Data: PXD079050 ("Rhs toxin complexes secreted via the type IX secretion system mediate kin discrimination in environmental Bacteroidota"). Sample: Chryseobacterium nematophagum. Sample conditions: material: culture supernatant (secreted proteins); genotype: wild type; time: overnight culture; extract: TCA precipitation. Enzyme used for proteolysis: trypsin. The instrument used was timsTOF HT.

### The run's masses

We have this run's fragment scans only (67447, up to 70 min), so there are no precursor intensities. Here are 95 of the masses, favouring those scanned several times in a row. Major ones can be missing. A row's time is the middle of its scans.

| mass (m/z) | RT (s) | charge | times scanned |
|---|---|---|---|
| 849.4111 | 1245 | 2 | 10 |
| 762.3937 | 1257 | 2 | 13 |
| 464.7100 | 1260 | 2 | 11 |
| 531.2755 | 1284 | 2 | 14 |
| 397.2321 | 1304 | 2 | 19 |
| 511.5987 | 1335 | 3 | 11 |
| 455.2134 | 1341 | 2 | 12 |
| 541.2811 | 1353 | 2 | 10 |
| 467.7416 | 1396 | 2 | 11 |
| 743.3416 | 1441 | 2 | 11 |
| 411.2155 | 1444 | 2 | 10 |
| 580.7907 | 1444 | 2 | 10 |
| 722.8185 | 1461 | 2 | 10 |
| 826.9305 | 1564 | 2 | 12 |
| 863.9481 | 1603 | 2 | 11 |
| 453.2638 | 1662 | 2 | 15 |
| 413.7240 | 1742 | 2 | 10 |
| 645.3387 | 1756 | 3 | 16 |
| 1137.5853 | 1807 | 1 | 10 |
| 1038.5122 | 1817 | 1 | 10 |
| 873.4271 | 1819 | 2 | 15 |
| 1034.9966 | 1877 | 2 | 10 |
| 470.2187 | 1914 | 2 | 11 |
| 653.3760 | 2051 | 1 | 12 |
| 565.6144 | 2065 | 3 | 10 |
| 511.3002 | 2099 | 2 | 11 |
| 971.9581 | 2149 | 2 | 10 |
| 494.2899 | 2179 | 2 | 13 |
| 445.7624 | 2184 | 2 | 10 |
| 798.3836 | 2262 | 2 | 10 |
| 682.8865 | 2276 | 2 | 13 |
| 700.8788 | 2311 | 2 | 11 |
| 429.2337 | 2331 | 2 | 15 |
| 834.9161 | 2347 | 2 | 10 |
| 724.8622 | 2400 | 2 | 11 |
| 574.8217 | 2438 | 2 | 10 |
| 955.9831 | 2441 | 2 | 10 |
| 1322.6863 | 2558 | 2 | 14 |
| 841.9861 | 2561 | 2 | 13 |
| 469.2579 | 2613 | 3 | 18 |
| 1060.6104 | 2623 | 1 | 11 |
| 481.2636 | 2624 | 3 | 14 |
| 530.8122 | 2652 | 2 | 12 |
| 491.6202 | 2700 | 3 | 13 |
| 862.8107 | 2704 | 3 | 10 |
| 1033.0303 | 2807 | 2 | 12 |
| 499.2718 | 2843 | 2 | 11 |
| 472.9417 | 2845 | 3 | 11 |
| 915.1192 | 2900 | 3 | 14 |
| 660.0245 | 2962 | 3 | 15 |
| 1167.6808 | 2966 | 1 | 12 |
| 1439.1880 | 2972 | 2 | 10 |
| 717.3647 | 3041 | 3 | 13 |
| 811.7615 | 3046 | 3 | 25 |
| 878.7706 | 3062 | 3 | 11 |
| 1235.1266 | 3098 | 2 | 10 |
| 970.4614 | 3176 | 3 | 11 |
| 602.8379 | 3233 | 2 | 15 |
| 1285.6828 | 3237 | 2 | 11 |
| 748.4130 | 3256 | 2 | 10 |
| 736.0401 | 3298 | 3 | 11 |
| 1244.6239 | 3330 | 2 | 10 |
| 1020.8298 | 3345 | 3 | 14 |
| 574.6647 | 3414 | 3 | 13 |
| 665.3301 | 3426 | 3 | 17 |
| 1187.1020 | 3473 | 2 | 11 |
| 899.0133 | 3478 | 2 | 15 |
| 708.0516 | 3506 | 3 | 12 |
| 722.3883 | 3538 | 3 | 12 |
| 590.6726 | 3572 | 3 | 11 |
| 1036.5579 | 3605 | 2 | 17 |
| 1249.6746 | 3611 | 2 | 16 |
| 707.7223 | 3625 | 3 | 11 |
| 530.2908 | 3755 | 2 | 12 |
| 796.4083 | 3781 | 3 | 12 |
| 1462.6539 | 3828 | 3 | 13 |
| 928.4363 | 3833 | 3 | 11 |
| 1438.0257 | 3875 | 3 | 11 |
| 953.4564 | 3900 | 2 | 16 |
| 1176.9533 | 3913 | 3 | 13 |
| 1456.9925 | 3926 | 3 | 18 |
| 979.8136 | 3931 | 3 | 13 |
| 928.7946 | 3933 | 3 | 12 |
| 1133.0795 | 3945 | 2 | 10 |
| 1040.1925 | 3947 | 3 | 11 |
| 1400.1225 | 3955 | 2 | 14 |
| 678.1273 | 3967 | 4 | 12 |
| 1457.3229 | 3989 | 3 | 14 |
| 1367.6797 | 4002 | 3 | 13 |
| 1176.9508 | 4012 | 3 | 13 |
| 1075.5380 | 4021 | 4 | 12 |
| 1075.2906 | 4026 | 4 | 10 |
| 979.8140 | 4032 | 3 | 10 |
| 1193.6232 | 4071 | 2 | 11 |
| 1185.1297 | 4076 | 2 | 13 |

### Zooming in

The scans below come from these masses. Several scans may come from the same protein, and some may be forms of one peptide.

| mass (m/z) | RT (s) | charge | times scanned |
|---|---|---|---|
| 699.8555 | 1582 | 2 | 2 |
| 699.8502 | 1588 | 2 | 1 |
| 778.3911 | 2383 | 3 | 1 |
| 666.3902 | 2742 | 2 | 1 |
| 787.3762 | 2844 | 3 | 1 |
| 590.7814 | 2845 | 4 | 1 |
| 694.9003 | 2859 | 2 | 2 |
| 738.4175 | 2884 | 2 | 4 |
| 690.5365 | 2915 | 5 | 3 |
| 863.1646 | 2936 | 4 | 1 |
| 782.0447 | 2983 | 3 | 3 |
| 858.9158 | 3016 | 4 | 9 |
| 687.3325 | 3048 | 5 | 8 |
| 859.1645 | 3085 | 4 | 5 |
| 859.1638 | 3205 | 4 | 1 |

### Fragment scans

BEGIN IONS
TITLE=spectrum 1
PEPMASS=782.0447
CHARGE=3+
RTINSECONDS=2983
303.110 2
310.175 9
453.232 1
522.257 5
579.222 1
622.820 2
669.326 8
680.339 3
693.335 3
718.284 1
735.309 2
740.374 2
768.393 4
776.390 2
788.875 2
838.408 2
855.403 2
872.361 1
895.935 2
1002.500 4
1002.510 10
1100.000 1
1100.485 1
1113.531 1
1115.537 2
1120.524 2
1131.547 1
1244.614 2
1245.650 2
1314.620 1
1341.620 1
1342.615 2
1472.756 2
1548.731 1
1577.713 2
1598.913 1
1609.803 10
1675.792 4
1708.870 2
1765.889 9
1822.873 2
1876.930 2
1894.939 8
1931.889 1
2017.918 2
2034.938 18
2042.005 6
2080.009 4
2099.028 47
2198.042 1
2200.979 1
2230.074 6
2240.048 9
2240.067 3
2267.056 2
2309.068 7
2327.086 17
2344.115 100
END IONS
Labelled peaks: y2 (310.175); y4 (522.257); y5 (669.326); y6 (768.393); y7^2 (453.232); y8 (1002.500); y9 (1131.547); y10 (1244.614); y10^2 (622.820); y11^2 (680.339); y12 (1472.756); y13 (1609.803); y14 (1708.870); y15 (1765.889); y16 (1894.939); y17 (2042.005); y18 (2099.028); y19 (2230.074); y19^2 (1115.537); b3 (303.110); b5 (579.222); b7 (735.309); b8 (872.361); b10 (1100.485); b12 (1342.615); b14^2 (788.875); b15 (1675.792); b15^2 (838.408); b16 (1822.873); b18 (2034.938); b19 (2198.042); y9-18 (1113.531); y16-18 (1876.930); b7-17 (718.284); b18-17 (2017.918); a12 (1314.620); parent (2344.115); PHVFPD internal (693.335)
Sequence: NMGFEGVHLDIEPHVFPDYK
Confidence: 0.99

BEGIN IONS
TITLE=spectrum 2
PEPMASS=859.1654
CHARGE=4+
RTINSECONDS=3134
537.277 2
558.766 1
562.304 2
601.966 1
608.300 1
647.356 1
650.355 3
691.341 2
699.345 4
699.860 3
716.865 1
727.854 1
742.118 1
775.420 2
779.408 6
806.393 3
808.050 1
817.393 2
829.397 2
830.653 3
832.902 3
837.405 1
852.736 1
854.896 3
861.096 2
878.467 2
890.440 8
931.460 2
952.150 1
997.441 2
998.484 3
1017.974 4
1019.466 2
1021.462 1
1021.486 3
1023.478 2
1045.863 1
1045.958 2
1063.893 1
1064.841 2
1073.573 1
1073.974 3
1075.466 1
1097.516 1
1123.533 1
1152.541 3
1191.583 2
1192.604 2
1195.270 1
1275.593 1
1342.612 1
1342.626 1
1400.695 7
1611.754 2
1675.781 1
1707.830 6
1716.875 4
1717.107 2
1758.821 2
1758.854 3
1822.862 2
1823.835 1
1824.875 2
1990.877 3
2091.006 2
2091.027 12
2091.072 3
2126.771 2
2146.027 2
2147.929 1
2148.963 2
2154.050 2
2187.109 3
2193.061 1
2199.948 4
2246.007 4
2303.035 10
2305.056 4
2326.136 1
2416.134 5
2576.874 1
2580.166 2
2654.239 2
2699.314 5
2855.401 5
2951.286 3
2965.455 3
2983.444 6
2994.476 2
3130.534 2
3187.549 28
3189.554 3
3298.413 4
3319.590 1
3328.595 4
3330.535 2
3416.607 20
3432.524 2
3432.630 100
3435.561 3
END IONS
Labelled peaks: y4 (537.277); y5 (650.355); y6 (779.408); y7 (878.467); y11^2 (699.860); y17 (2091.027); y24^3 (952.150); y25 (2983.444); y26 (3130.534); y27 (3187.549); b12 (1342.612); b15 (1675.781); b16 (1822.862); b16^3 (608.300); b18^2 (1017.974); b20 (2326.136); b23 (2654.239); y11-17^2 (691.341); y25-18 (2965.455); b15-18^2 (829.397); parent (3432.630)
Sequence: NMGFEGVHLDIEPHVFPDYKDNVELYAQR selected as M+1
Confidence: 0.55
Alternative assignments: NMGFEGVHLDIEPHVFPDYKDN[+0.9840]VELYAQR (confidence 0.30)
Deamidation and a 13C precursor both add about 1 Da.

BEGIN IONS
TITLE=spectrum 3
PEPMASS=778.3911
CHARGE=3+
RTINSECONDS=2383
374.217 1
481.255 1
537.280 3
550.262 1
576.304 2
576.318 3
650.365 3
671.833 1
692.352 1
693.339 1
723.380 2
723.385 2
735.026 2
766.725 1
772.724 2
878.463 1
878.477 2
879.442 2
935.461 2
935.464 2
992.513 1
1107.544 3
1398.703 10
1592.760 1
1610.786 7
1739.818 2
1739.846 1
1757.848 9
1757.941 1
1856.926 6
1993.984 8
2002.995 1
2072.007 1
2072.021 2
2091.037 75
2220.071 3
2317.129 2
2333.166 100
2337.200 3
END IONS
Labelled peaks: y3 (374.217); y4 (537.280); y5 (650.365); y7 (878.477); y8 (992.513); y9 (1107.544); y11 (1398.703); y13 (1610.786); y14 (1757.848); y14^2 (879.442); y15 (1856.926); y16 (1993.984); y17 (2091.037); y18 (2220.071); b5 (576.318); b6 (723.385); b8 (935.461); y13-18 (1592.760); y14-18 (1739.846); parent-17^3 (772.724); parent (2333.166); PHVF internal (481.255); PHVFPD internal (693.339)
Sequence: IEPHVFPDYKDNVELYAQR
Confidence: 0.99

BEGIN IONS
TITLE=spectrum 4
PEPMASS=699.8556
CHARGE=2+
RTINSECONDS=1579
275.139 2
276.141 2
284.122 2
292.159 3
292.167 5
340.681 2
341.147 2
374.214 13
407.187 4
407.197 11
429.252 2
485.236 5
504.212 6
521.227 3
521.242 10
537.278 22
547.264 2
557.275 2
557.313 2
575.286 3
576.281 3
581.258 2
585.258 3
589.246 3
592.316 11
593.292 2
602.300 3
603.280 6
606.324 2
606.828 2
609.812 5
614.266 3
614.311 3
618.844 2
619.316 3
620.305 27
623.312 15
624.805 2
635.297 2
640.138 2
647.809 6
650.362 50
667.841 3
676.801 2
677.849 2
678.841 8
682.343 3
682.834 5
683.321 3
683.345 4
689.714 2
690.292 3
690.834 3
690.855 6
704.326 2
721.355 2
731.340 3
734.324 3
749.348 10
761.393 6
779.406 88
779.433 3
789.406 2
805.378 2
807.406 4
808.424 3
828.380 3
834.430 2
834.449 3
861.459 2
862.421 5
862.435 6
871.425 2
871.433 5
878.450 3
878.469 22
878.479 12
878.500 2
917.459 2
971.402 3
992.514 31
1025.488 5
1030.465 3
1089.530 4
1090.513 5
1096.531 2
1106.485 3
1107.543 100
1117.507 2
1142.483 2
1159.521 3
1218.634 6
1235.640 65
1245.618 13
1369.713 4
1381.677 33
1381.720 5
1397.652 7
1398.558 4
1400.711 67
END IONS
Compared with scan 3, this peptide measures about 934.45 Da lighter. Recurring here: that scan's y3, y4, y5, y7, y8 and y9.
Labelled peaks: y3 (374.214); y4 (537.278); y5 (650.362); y6 (779.406); y7 (878.469); y8 (992.514); y9 (1107.543); y10 (1235.640); b2 (292.167); b3 (407.197); b4 (521.242); b5 (620.305); b6 (749.348); b7 (862.435); b8 (1025.488); b9 (1096.531); y6-18 (761.393); y9-18 (1089.530); y9-17 (1090.513); y10-17^2 (609.812); b2-17 (275.139); b4-17 (504.212); b5-18 (602.300); b5-17 (603.280); b6-18 (731.340); a6 (721.355); parent-18^2 (690.855)
Sequence: YKDNVELYAQR
Confidence: 0.99

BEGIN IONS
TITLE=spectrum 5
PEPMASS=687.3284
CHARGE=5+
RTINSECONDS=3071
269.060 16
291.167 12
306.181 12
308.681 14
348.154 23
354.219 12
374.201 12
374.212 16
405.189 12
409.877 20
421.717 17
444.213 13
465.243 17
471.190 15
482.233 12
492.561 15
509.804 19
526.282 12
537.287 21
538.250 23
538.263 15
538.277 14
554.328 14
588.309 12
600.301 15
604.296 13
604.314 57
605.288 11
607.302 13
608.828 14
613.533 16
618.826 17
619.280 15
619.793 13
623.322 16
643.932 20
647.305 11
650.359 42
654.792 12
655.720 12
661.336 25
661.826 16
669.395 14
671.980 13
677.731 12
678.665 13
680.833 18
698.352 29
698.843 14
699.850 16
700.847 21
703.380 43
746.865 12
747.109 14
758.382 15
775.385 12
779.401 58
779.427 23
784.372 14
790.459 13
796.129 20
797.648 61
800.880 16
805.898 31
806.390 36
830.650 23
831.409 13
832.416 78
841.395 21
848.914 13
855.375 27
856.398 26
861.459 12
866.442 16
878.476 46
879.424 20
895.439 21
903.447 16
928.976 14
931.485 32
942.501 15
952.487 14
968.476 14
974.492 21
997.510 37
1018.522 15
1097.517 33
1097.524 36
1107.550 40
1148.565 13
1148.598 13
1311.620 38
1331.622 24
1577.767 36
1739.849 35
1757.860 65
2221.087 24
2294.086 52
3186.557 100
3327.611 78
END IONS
Compared with scan 3, this peptide measures about 1099.45 Da heavier. Recurring here: scan 3's y3, y4, y5, y7, y9, y14 and y14^2.
Labelled peaks: y3 (374.212); y4 (537.287); y5 (650.359); y6 (779.401); y7 (878.476); y9 (1107.550); y11^2 (699.850); y13^2 (805.898); y14 (1757.860); y14^2 (879.424); y15^2 (928.976); y16^2 (997.510); y7-17 (861.459); y8-18 (974.492); y14-18 (1739.849)
Sequence: NMGFEGVHLDIEPHVFPDYKDNVELYAQR
Confidence: 0.90
Another precursor seems to contribute: NIESVEVIDGSGR, 2+, precursor 687.85. Ions: b4 (444.213); y7 (703.380); y8 (832.416); y9 (931.485); y10 (1018.522)

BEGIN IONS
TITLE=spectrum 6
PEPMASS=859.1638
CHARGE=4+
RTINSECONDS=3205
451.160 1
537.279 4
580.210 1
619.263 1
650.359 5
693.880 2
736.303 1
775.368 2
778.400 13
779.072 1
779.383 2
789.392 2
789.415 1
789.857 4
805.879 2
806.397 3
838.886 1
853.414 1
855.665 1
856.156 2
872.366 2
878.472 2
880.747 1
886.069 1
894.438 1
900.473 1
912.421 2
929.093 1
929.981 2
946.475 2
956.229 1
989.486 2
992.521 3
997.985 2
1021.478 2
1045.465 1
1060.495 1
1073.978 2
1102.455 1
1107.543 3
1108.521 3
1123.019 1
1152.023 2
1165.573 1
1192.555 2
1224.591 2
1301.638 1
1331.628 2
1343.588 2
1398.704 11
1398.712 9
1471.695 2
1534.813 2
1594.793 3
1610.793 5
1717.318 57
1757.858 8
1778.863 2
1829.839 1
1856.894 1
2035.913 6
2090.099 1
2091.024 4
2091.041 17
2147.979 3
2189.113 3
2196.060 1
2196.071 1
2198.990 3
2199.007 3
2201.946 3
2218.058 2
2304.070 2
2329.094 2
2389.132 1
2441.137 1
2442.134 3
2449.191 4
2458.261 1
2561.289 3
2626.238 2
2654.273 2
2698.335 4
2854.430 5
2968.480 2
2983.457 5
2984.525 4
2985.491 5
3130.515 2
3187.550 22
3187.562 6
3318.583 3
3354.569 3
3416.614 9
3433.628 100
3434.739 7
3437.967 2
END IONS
Compared with scan 5, this peptide measures about 1.02 Da heavier. The peaks in common include that scan's y4, y5, y7, y9, y13^2 and y14.
Labelled peaks: y4 (537.279); y5 (650.359); y7 (878.472); y8 (992.521); y9 (1107.543); y11 (1398.704); y13 (1610.793); y13^2 (805.879); y14 (1757.858); y15 (1856.894); y17 (2091.024); y19^3 (778.400); y20^2 (1224.591); y21 (2561.289); y22 (2698.335); y24 (2854.430); y25 (2983.457); y26 (3130.515); y27 (3187.550); y28 (3318.583); b4 (451.160); b5 (580.210); b7 (736.303); b12 (1343.588); b15^2 (838.886); b16^2 (912.421); b18 (2035.913); b19 (2198.990); b21 (2442.134); parent^2 (1717.318); parent (3433.628)
Sequence: N[+0.9840]MGFEGVHLDIEPHVFPDYKDNVELYAQR
Confidence: 0.90

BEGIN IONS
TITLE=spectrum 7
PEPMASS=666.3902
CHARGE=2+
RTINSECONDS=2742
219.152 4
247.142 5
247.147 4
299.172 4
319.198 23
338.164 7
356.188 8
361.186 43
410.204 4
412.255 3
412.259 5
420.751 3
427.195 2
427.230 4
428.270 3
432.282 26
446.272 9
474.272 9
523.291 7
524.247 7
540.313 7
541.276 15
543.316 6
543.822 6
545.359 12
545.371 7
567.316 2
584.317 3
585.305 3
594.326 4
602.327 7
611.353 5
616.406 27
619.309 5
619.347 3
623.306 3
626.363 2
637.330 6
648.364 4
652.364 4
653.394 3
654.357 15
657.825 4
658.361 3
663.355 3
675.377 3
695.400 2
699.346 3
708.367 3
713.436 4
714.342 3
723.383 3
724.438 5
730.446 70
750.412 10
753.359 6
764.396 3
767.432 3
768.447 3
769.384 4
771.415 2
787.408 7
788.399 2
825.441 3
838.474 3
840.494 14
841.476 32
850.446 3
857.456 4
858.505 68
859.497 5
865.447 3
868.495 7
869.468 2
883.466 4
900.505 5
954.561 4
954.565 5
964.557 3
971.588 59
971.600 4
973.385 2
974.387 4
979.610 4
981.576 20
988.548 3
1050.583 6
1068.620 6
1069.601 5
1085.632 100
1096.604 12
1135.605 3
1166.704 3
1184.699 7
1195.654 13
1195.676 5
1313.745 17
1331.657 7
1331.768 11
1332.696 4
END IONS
Labelled peaks: y3 (319.198); y4 (432.282); y5 (545.371); y6 (616.406); y7 (730.446); y8 (858.505); y9 (971.588); y10 (1085.632); y10^2 (543.316); y11 (1184.699); b2 (247.142); b3 (361.186); b4 (474.272); b5 (602.327); b7 (787.408); b8 (900.505); y8-18 (840.494); y8-17 (841.476); y8-18^2 (420.751); y9-17 (954.561); y11-18 (1166.704); b5-18 (584.317); b5-17 (585.305); b6-17 (699.346); b8-17 (883.466); a2 (219.152); parent (1331.768); NAL internal (299.172); NALI internal (412.255); LQNA internal (427.230); y10^2 13C (543.822)
Sequence: FVNLQNALIATK
Confidence: 0.99

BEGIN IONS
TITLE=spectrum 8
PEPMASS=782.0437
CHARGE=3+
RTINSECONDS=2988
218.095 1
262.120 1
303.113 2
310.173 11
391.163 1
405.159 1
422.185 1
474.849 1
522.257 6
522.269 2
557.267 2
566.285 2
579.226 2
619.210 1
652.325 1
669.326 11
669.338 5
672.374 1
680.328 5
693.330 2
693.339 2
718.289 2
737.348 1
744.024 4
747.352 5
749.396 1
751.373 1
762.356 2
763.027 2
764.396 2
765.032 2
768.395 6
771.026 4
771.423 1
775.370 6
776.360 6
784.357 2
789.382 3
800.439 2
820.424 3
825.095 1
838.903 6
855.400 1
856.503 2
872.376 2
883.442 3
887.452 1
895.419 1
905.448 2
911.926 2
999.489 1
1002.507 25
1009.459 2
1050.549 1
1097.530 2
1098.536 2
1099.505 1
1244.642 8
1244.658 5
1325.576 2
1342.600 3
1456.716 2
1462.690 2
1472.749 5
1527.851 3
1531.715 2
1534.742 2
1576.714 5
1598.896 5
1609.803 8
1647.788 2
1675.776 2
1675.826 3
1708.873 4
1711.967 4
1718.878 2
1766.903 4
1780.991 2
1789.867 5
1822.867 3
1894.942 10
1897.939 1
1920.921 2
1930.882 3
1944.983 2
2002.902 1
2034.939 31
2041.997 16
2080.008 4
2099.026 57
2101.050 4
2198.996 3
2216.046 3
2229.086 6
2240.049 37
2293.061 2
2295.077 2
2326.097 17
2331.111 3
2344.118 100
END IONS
The same precursor as scan 1 and at about the same time. The peaks in common include that scan's y10, y11^2, y12, y13, y14, y16, y17 and y18.
Labelled peaks: y2 (310.173); y4 (522.257); y5 (669.326); y6 (768.395); y7 (905.448); y8 (1002.507); y9^2 (566.285); y10 (1244.642); y11^2 (680.328); y12 (1472.749); y13 (1609.803); y14 (1708.873); y15^2 (883.442); y16 (1894.942); y17 (2041.997); y18 (2099.026); y19^3 (744.024); b3 (303.113); b5 (579.226); b8 (872.376); b12 (1342.600); b14 (1576.714); b15 (1675.776); b16 (1822.867); b16^2 (911.926); b18 (2034.939); b19^2 (1099.505); y6-17 (751.373); y7-18 (887.452); y9-18^2 (557.267); b6-17 (619.210); b7-17 (718.289); b12-17 (1325.576); b18-17^2 (1009.459); a2 (218.095); a15 (1647.788); parent-17^3 (776.360); parent (2344.118); GFEG internal (391.163); PHVFPD internal (693.339)
Sequence: NMGFEGVHLDIEPHVFPDYK
Confidence: 0.99

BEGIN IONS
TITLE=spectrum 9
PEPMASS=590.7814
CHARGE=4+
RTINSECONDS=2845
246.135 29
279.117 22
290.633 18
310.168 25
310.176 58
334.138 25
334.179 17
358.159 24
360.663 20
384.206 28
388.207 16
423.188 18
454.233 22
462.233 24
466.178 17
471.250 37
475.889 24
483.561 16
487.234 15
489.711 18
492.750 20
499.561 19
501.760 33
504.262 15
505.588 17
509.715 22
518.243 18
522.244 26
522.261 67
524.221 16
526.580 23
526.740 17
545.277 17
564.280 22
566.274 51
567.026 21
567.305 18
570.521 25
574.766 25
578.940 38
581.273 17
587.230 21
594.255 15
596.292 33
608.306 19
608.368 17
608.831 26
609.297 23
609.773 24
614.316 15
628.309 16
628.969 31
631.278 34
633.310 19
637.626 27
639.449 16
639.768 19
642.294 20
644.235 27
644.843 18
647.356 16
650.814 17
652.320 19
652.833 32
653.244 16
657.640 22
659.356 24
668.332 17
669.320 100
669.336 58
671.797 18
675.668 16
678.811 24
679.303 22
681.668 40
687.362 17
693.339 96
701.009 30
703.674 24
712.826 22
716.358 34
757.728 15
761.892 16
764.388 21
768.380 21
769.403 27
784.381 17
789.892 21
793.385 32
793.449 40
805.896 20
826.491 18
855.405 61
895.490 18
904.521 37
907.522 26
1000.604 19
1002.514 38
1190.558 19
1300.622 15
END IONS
Compared with scan 1, the neutral mass is about 15.98 Da heavier. The peaks in common include scan 1's y2, y4, y5, y6 and y8.
Labelled peaks: y2 (310.176); y4 (522.261); y5 (669.320); y6 (768.380); y8 (1002.514); y8^2 (501.760); y9^2 (566.274); b4 (466.178); y8-18^2 (492.750); y10-17^2 (614.316)
Sequence: NM[+15.9949]GFEGVHLDIEPHVFPDYK
Confidence: 0.90

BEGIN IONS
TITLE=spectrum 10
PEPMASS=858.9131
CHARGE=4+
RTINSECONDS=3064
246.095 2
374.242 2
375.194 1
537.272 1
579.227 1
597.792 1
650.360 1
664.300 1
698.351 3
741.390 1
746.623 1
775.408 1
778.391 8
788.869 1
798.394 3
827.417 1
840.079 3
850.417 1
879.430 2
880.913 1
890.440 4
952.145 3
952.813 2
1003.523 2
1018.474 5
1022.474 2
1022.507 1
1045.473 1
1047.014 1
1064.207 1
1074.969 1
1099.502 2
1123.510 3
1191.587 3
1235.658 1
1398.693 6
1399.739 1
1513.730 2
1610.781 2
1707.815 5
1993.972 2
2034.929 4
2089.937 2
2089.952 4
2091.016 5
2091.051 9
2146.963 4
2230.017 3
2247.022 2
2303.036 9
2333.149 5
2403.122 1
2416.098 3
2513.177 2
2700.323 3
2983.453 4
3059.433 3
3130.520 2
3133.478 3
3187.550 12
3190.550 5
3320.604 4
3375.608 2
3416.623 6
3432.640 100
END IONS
Compared with scan 6, the neutral mass is about 1.00 Da lighter. Shared peaks include scan 6's y4, y5, y11, y13, y17, y19^3, y25 and y27. Moved by the same mass: that scan's b18 to 2034.929.
Labelled peaks: y4 (537.272); y5 (650.360); y10 (1235.658); y11 (1398.693); y12 (1513.730); y13 (1610.781); y14^2 (879.430); y16 (1993.972); y17 (2091.016); y19 (2333.149); y19^3 (778.391); y24^3 (952.145); y25 (2983.453); y27 (3187.550); b2 (246.095); b5 (579.227); b14^2 (788.869); b18 (2034.929); b19^2 (1099.502); b26 (3059.433); b27 (3130.520); parent (3432.640)
Sequence: NMGFEGVHLDIEPHVFPDYKDNVELYAQR
Confidence: 0.99

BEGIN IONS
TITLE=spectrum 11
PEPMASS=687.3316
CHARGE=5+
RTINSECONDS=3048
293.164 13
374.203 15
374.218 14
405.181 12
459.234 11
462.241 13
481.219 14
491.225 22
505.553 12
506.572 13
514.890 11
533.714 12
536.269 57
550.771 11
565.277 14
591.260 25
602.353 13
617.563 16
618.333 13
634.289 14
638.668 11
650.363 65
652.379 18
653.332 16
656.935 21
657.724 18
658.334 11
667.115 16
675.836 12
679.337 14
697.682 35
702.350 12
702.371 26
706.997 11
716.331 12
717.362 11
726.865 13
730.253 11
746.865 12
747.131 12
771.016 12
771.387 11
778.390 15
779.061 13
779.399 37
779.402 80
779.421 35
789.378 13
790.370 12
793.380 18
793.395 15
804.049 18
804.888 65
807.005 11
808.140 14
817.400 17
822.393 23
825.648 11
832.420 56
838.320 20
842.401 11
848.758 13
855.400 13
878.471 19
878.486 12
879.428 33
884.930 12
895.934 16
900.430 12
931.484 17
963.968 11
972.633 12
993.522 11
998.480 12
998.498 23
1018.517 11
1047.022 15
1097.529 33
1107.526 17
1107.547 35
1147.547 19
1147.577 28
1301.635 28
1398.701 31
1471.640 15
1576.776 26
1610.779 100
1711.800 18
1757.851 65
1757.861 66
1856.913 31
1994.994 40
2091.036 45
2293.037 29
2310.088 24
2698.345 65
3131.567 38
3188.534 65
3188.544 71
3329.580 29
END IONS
The same neutral mass as scan 10, at another charge and at about the same time. Shared peaks include that scan's y5, y11, y13, y14^2, y17 and y19^3.
Labelled peaks: y3 (374.218); y5 (650.363); y6 (779.402); y7 (878.471); y9 (1107.547); y10^2 (618.333); y11 (1398.701); y13 (1610.779); y14 (1757.851); y14^2 (879.428); y15 (1856.913); y17 (2091.036); y17^3 (697.682); y19^3 (778.390); y22 (2698.345)
Sequence: NMGFEGVHLDIEPHVFPDYKDNVELYAQR
Confidence: 0.90
Another precursor seems to contribute: NIESVEVIDGSGR, 2+, precursor 687.85. Ions: y5 (491.225); b7 (771.387); y8 (832.420); y9 (931.484); y10 (1018.517)

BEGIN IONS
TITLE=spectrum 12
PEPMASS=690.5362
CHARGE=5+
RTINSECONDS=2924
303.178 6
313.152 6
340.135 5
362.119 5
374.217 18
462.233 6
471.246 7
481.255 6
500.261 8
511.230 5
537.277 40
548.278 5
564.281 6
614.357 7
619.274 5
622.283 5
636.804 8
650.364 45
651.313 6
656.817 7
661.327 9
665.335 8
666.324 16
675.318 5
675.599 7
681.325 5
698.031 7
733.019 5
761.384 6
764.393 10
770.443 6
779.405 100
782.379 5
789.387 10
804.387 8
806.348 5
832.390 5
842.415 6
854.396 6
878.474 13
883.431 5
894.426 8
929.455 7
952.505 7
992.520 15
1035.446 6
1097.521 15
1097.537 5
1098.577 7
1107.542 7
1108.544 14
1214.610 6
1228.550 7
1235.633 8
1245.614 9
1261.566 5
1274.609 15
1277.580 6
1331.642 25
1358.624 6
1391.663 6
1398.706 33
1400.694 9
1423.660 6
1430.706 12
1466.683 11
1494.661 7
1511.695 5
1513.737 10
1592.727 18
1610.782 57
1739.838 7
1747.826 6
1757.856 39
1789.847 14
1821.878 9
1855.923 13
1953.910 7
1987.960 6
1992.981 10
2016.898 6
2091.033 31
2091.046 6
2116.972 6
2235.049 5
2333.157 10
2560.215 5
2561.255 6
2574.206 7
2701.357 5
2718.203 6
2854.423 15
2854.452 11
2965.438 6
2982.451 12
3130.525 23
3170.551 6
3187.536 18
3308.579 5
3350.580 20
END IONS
Relative to scan 10, this peptide measures about 16.02 Da heavier. Shared peaks include that scan's y5, y10, y11, y12, y13, y17, y19 and y27.
Labelled peaks: y2 (303.178); y3 (374.217); y4 (537.277); y5 (650.364); y6 (779.405); y7 (878.474); y8 (992.520); y9 (1107.542); y10 (1235.633); y11 (1398.706); y12 (1513.737); y13 (1610.782); y14 (1757.856); y16^3 (665.335); y17 (2091.033); y19 (2333.157); y21 (2561.255); y24 (2854.423); y26 (3130.525); y27 (3187.536); b12 (1358.624); b14 (1592.727); y6-18 (761.384); y14-18 (1739.838); y25-18 (2965.438); y27-17 (3170.551); b13-64 (1391.663); b22-17^2 (1277.580); LDIE internal (471.246); PHVF internal (481.255); PDYKD internal (619.274)
Sequence: NM[+15.9949]GFEGVHLDIEPHVFPDYKDNVELYAQR
Confidence: 0.99

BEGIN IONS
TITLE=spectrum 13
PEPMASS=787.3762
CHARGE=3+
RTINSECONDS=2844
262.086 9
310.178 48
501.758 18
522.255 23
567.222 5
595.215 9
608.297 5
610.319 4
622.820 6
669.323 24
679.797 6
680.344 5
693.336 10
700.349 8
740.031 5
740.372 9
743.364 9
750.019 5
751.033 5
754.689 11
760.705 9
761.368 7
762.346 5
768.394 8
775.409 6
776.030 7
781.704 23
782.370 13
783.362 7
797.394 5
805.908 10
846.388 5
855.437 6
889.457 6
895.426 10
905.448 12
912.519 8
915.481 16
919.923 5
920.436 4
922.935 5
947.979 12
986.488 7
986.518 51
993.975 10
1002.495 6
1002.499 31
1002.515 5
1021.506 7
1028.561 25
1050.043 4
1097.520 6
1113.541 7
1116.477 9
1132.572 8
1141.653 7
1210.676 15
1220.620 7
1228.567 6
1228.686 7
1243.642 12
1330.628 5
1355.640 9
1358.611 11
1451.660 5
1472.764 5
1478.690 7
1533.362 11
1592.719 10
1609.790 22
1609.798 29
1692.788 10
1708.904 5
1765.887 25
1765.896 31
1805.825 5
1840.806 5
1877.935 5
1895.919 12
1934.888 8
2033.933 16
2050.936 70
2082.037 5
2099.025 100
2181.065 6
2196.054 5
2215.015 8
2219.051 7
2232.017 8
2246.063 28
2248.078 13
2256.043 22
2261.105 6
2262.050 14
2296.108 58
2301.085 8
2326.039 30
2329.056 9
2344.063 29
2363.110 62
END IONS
The same neutral mass as scan 9, in a different charge state and at about the same time. Recurring here: scan 9's y2, y4, y5, y6, y8 and y8^2.
Labelled peaks: y2 (310.178); y4 (522.255); y5 (669.323); y6 (768.394); y7 (905.448); y8 (1002.499); y8^2 (501.758); y10^2 (622.820); y11^2 (680.344); y12 (1472.764); y13 (1609.798); y15 (1765.887); y16^2 (947.979); y17^2 (1021.506); y18 (2099.025); y18^3 (700.349); y19 (2246.063); b2 (262.086); b5 (595.215); b10 (1116.477); b12 (1358.611); b12^2 (679.797); b14 (1592.719); b15^2 (846.388); b16^2 (919.923); b18 (2050.936); y9-18 (1113.541); y16-17 (1877.935); y18-17 (2082.037); b18-17 (2033.933); a5 (567.222); parent-17^3 (781.704); PHVFPD internal (693.336)
Sequence: NM[+15.9949]GFEGVHLDIEPHVFPDYK
Confidence: 0.99
Another precursor seems to contribute: LAASEKSEVIISFPNSEGILEK, 3+, precursor 787.76. Ions: b9 (915.481); y9 (986.518); b10 (1028.561); b11 (1141.653); y11 (1220.620); b12 (1228.686)

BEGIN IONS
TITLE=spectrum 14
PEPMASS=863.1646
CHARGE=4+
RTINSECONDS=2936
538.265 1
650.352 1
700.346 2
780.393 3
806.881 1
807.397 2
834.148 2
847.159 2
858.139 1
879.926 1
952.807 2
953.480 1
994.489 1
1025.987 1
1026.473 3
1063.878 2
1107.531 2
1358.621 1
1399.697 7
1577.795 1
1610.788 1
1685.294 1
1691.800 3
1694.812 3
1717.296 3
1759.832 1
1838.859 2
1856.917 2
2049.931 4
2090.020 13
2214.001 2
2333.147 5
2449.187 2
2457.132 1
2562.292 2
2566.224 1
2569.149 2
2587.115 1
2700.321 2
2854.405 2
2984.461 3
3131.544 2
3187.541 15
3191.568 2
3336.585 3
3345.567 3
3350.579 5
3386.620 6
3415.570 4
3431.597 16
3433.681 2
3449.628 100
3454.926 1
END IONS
Relative to scan 12, the neutral mass is about 0.98 Da heavier. Recurring here: that scan's b12. Moved by the same mass: that scan's y4 to 538.265, y6 to 780.393, y11 to 1399.697, y21 to 2562.292, y26 to 3131.544.
Labelled peaks: y4 (538.265); y6 (780.393); y11 (1399.697); y11^2 (700.346); y14^2 (879.926); y20 (2449.187); y21 (2562.292); y25 (2984.461); y26 (3131.544); b12 (1358.621); b15 (1691.800); b16 (1838.859); b18^2 (1025.987); b19 (2214.001); b21 (2457.132); parent-64^4 (847.159); parent (3449.628)
Sequence: NM[+15.9949]GFEGVHLDIEPHVFPDYKDNVELYAQ[+0.9840]R
Confidence: 0.85

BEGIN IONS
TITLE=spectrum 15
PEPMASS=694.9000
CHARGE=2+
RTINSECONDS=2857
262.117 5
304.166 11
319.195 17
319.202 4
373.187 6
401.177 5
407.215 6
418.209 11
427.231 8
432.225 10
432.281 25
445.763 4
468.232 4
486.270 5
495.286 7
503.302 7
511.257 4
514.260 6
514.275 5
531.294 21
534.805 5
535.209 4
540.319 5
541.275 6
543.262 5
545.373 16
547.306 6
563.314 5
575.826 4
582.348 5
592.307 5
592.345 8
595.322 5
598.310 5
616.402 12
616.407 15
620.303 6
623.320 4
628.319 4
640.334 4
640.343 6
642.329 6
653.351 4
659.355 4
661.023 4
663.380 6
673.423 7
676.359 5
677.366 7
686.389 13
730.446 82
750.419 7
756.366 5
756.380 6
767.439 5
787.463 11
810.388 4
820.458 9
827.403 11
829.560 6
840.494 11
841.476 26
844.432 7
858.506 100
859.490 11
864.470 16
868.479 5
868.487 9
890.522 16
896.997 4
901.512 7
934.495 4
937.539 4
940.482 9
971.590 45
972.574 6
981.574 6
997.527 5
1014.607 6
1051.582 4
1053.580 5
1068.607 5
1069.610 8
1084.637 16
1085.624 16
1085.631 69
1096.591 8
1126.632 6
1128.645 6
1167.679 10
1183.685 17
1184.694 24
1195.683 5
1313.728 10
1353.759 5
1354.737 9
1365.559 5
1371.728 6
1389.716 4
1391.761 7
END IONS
Relative to scan 7, this peptide measures about 57.02 Da heavier. Recurring here: scan 7's y4, y5, y6, y7, y8, y9, y10 and y11. Moved by the same mass: that scan's b2 to 304.166 (b3 here), b3 to 418.209 (b4 here), b4 to 531.294 (b5 here), b5 to 659.355 (b6 here), b7 to 844.432 (b8 here).
Labelled peaks: y3 (319.195); y4 (432.281); y5 (545.373); y6 (616.402); y7 (730.446); y8 (858.506); y9 (971.590); y10 (1085.631); y11 (1184.694); b3 (304.166); b4 (418.209); b5 (531.294); b6 (659.355); b8 (844.432); y8-18 (840.494); y8-17 (841.476); y10-17 (1068.607); y10-17^2 (534.805); y11-17 (1167.679); b6-17 (642.329); b7-17 (756.366); b8-17 (827.403); b9-17 (940.482); b10-17 (1053.580); a5 (503.302); parent-17^2 (686.389); LQNA internal (427.231)
Sequence: GFVNLQNALIATK
Confidence: 0.99

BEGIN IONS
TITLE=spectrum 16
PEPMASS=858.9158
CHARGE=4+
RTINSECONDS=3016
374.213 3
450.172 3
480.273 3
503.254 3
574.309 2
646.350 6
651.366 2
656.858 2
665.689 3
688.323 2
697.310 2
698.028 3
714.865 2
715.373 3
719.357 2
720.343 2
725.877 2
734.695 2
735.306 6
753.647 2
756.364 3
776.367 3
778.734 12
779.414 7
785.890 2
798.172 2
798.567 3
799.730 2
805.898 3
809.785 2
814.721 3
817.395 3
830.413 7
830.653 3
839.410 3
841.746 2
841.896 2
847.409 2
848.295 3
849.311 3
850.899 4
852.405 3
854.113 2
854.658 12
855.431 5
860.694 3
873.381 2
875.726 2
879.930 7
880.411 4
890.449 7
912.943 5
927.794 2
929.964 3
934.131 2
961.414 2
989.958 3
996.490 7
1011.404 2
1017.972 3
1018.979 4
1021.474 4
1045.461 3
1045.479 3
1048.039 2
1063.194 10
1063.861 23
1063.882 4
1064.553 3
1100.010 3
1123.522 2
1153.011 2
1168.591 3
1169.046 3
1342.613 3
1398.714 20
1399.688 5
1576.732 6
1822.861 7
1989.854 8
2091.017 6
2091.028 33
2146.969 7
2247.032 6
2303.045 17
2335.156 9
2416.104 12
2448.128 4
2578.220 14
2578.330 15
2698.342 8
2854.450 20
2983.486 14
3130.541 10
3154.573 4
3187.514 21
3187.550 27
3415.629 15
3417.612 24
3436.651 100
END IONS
The same precursor as scan 10. The peaks in common include that scan's y11, y17, y25 and y27.
Labelled peaks: y3 (374.213); y6 (779.414); y11 (1398.714); y13^2 (805.898); y17 (2091.028); y22 (2698.342); y24 (2854.450); y25 (2983.486); y26 (3130.541); y27 (3187.550); y27^3 (1063.194); b4 (450.172); b7 (735.306); b12 (1342.613); b13^2 (720.343); b14 (1576.732); b16 (1822.861); b18^2 (1017.972); b22^3 (852.405); parent-17^4 (854.658)
Sequence: NMGFEGVHLDIEPHVFPDYKDNVELYAQR
Confidence: 0.90

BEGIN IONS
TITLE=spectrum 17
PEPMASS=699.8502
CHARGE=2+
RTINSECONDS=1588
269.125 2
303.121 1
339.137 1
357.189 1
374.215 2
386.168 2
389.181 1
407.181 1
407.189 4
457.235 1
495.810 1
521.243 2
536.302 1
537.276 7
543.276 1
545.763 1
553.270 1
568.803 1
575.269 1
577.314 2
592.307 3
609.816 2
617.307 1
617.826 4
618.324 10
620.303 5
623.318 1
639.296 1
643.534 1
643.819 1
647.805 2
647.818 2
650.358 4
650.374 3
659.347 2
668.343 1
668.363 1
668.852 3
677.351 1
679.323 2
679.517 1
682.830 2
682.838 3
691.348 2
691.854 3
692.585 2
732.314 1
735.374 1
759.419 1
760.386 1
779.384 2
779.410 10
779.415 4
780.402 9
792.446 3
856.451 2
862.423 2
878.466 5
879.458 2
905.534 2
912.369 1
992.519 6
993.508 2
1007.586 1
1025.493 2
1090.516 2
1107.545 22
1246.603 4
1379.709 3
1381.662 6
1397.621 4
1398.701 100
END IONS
Same precursor as scan 4 and at about the same time. The peaks in common include that scan's b8, y3, y4, y5, y6, y7, y8 and y9.
Labelled peaks: y3 (374.215); y4 (537.276); y5 (650.358); y6 (779.410); y7 (878.466); y8 (992.519); y9 (1107.545); y10^2 (618.324); b3 (407.189); b4 (521.243); b5 (620.303); b7 (862.423); b8 (1025.493); y3-17 (357.189); y9-17 (1090.516); y9-17^2 (545.763); y10-17^2 (609.816); b3-18 (389.181); b6-17 (732.314); a5 (592.307); parent-17^2 (691.348); parent (1398.701); parent-17^2 13C (691.854)
Sequence: YKDNVELYAQR
Confidence: 0.99

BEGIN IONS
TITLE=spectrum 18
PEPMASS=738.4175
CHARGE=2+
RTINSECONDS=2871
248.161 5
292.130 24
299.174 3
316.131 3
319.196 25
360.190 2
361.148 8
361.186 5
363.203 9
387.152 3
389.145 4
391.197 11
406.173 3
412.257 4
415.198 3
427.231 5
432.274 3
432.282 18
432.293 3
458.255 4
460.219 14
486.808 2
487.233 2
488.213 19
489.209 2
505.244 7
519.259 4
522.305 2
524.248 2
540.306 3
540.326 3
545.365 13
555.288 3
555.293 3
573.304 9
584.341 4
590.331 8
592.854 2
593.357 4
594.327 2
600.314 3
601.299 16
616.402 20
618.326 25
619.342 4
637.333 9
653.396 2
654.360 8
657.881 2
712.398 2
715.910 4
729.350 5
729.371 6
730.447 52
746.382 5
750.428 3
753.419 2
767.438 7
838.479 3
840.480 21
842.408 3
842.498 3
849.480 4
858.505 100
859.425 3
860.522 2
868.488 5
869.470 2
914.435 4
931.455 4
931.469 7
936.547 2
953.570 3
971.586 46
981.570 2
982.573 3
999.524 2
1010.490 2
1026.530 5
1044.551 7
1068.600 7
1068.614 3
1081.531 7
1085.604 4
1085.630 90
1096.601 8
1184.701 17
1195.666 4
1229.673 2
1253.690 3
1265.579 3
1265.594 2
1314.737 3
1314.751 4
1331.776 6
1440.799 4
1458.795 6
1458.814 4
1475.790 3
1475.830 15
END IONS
Against scan 15, this peptide measures about 87.04 Da heavier. Recurring here: that scan's y4, y5, y6, y7, y8, y9, y10 and y11. Moved by the same mass: scan 15's b3 to 391.197 (b4 here), b4 to 505.244 (b5 here), b5 to 618.326 (b6 here), b6 to 746.382 (b7 here), b8 to 931.469 (b9 here).
Labelled peaks: y2 (248.161); y3 (319.196); y4 (432.282); y5 (545.365); y6 (616.402); y7 (730.447); y8 (858.505); y9 (971.586); y10 (1085.630); y11 (1184.701); y11^2 (592.854); y12 (1331.776); b3 (292.130); b4 (391.197); b5 (505.244); b6 (618.326); b7 (746.382); b9 (931.469); b10 (1044.551); y9-18 (953.570); y10-17 (1068.600); y11-17^2 (584.341); y12-17 (1314.737); y12-17^2 (657.881); b5-18 (487.233); b5-17 (488.213); b6-18 (600.314); b6-17 (601.299); b7-17 (729.350); b8-18 (842.408); b9-17 (914.435); b10-18 (1026.530); a4 (363.203); a6 (590.331); parent (1475.830); NAL internal (299.174); FVN internal (361.186); NALI internal (412.257); LQNA internal (427.231)
Sequence: SGFVNLQNALIATK
Confidence: 0.99

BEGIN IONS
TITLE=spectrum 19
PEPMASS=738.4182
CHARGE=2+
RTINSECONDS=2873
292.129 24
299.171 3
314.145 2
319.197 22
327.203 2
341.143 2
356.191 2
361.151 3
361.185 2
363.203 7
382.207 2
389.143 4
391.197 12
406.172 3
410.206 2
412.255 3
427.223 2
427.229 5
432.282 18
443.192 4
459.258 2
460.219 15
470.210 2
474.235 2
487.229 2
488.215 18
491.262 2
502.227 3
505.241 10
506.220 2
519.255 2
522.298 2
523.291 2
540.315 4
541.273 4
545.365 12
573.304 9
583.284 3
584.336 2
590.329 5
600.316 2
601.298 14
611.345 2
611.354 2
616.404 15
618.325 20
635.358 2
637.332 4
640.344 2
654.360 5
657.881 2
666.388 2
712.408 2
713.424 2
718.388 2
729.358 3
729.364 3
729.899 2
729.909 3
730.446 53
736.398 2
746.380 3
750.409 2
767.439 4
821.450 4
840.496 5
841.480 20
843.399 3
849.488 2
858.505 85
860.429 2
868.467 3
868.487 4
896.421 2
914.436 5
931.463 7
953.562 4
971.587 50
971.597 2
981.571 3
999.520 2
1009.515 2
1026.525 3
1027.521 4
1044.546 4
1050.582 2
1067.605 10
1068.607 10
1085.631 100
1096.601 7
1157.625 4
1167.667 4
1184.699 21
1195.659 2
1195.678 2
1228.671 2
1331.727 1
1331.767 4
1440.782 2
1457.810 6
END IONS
Same precursor as scan 18 and at about the same time. Shared peaks include that scan's y5, y6, y7, y8, y9, y10, y11 and y12.
Labelled peaks: y3 (319.197); y4 (432.282); y5 (545.365); y6 (616.404); y7 (730.446); y8 (858.505); y9 (971.587); y10 (1085.631); y11 (1184.699); y12 (1331.767); y12^2 (666.388); b3 (292.129); b4 (391.197); b5 (505.241); b6 (618.325); b7 (746.380); b8 (860.429); b9 (931.463); b10 (1044.546); b11 (1157.625); b12 (1228.671); y7-17 (713.424); y8-18 (840.496); y8-17 (841.480); y10-17 (1068.607); y11-17 (1167.667); y11-17^2 (584.336); y12-17^2 (657.881); b5-18 (487.229); b5-17 (488.215); b6-18 (600.316); b6-17 (601.298); b7-17 (729.358); b8-17 (843.399); b9-17 (914.436); b10-17 (1027.521); a4 (363.203); a6 (590.329); a7 (718.388); parent-17^2 (729.899); NAL internal (299.171); QNA internal (314.145); VNL internal (327.203); NLQ internal (356.191); FVN internal (361.185); NALI internal (412.255); LQNA internal (427.229)
Sequence: SGFVNLQNALIATK
Confidence: 0.99

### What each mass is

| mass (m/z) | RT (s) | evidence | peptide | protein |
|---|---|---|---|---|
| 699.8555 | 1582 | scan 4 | YKDNVELYAQR | Uncharacterized protein (A0A3M7LFK6) |
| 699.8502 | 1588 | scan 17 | YKDNVELYAQR | Uncharacterized protein (A0A3M7LFK6) |
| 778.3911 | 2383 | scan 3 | IEPHVFPDYKDNVELYAQR | Uncharacterized protein (A0A3M7LFK6) |
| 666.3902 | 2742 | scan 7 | FVNLQNALIATK | Uncharacterized protein (A0A3M7LFK6) |
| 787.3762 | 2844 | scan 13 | NM[+15.9949]GFEGVHLDIEPHVFPDYK | Uncharacterized protein (A0A3M7LFK6) |
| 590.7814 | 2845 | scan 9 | NM[+15.9949]GFEGVHLDIEPHVFPDYK | Uncharacterized protein (A0A3M7LFK6) |
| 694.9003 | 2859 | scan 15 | GFVNLQNALIATK | Uncharacterized protein (A0A3M7LFK6) |
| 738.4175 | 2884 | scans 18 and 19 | SGFVNLQNALIATK | Uncharacterized protein (A0A3M7LFK6) |
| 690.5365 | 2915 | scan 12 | NM[+15.9949]GFEGVHLDIEPHVFPDYKDNVELYAQR | Uncharacterized protein (A0A3M7LFK6) |
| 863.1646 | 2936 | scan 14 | NM[+15.9949]GFEGVHLDIEPHVFPDYKDNVELYAQ[+0.9840]R | Uncharacterized protein (A0A3M7LFK6) |
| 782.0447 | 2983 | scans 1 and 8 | NMGFEGVHLDIEPHVFPDYK | Uncharacterized protein (A0A3M7LFK6) |
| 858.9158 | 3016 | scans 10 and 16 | NMGFEGVHLDIEPHVFPDYKDNVELYAQR | Uncharacterized protein (A0A3M7LFK6) |
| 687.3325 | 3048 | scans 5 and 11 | NMGFEGVHLDIEPHVFPDYKDNVELYAQR | Uncharacterized protein (A0A3M7LFK6) |
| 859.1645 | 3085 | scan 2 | NMGFEGVHLDIEPHVFPDYKDNVELYAQR selected as M+1 (uncertain) | Uncharacterized protein (A0A3M7LFK6) |
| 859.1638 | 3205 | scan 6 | N[+0.9840]MGFEGVHLDIEPHVFPDYKDNVELYAQR | Uncharacterized protein (A0A3M7LFK6) |

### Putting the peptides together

- Scans 1, 2, 3, 4, 5, 6, 7, 8, 9, 10, 11, 12, 13, 14, 15, 16, 17, 18 and 19: 7 peptides of Uncharacterized protein (D1632_05015, A0A3M7LFK6). These scans cover residues 501-543 of its 657 residues.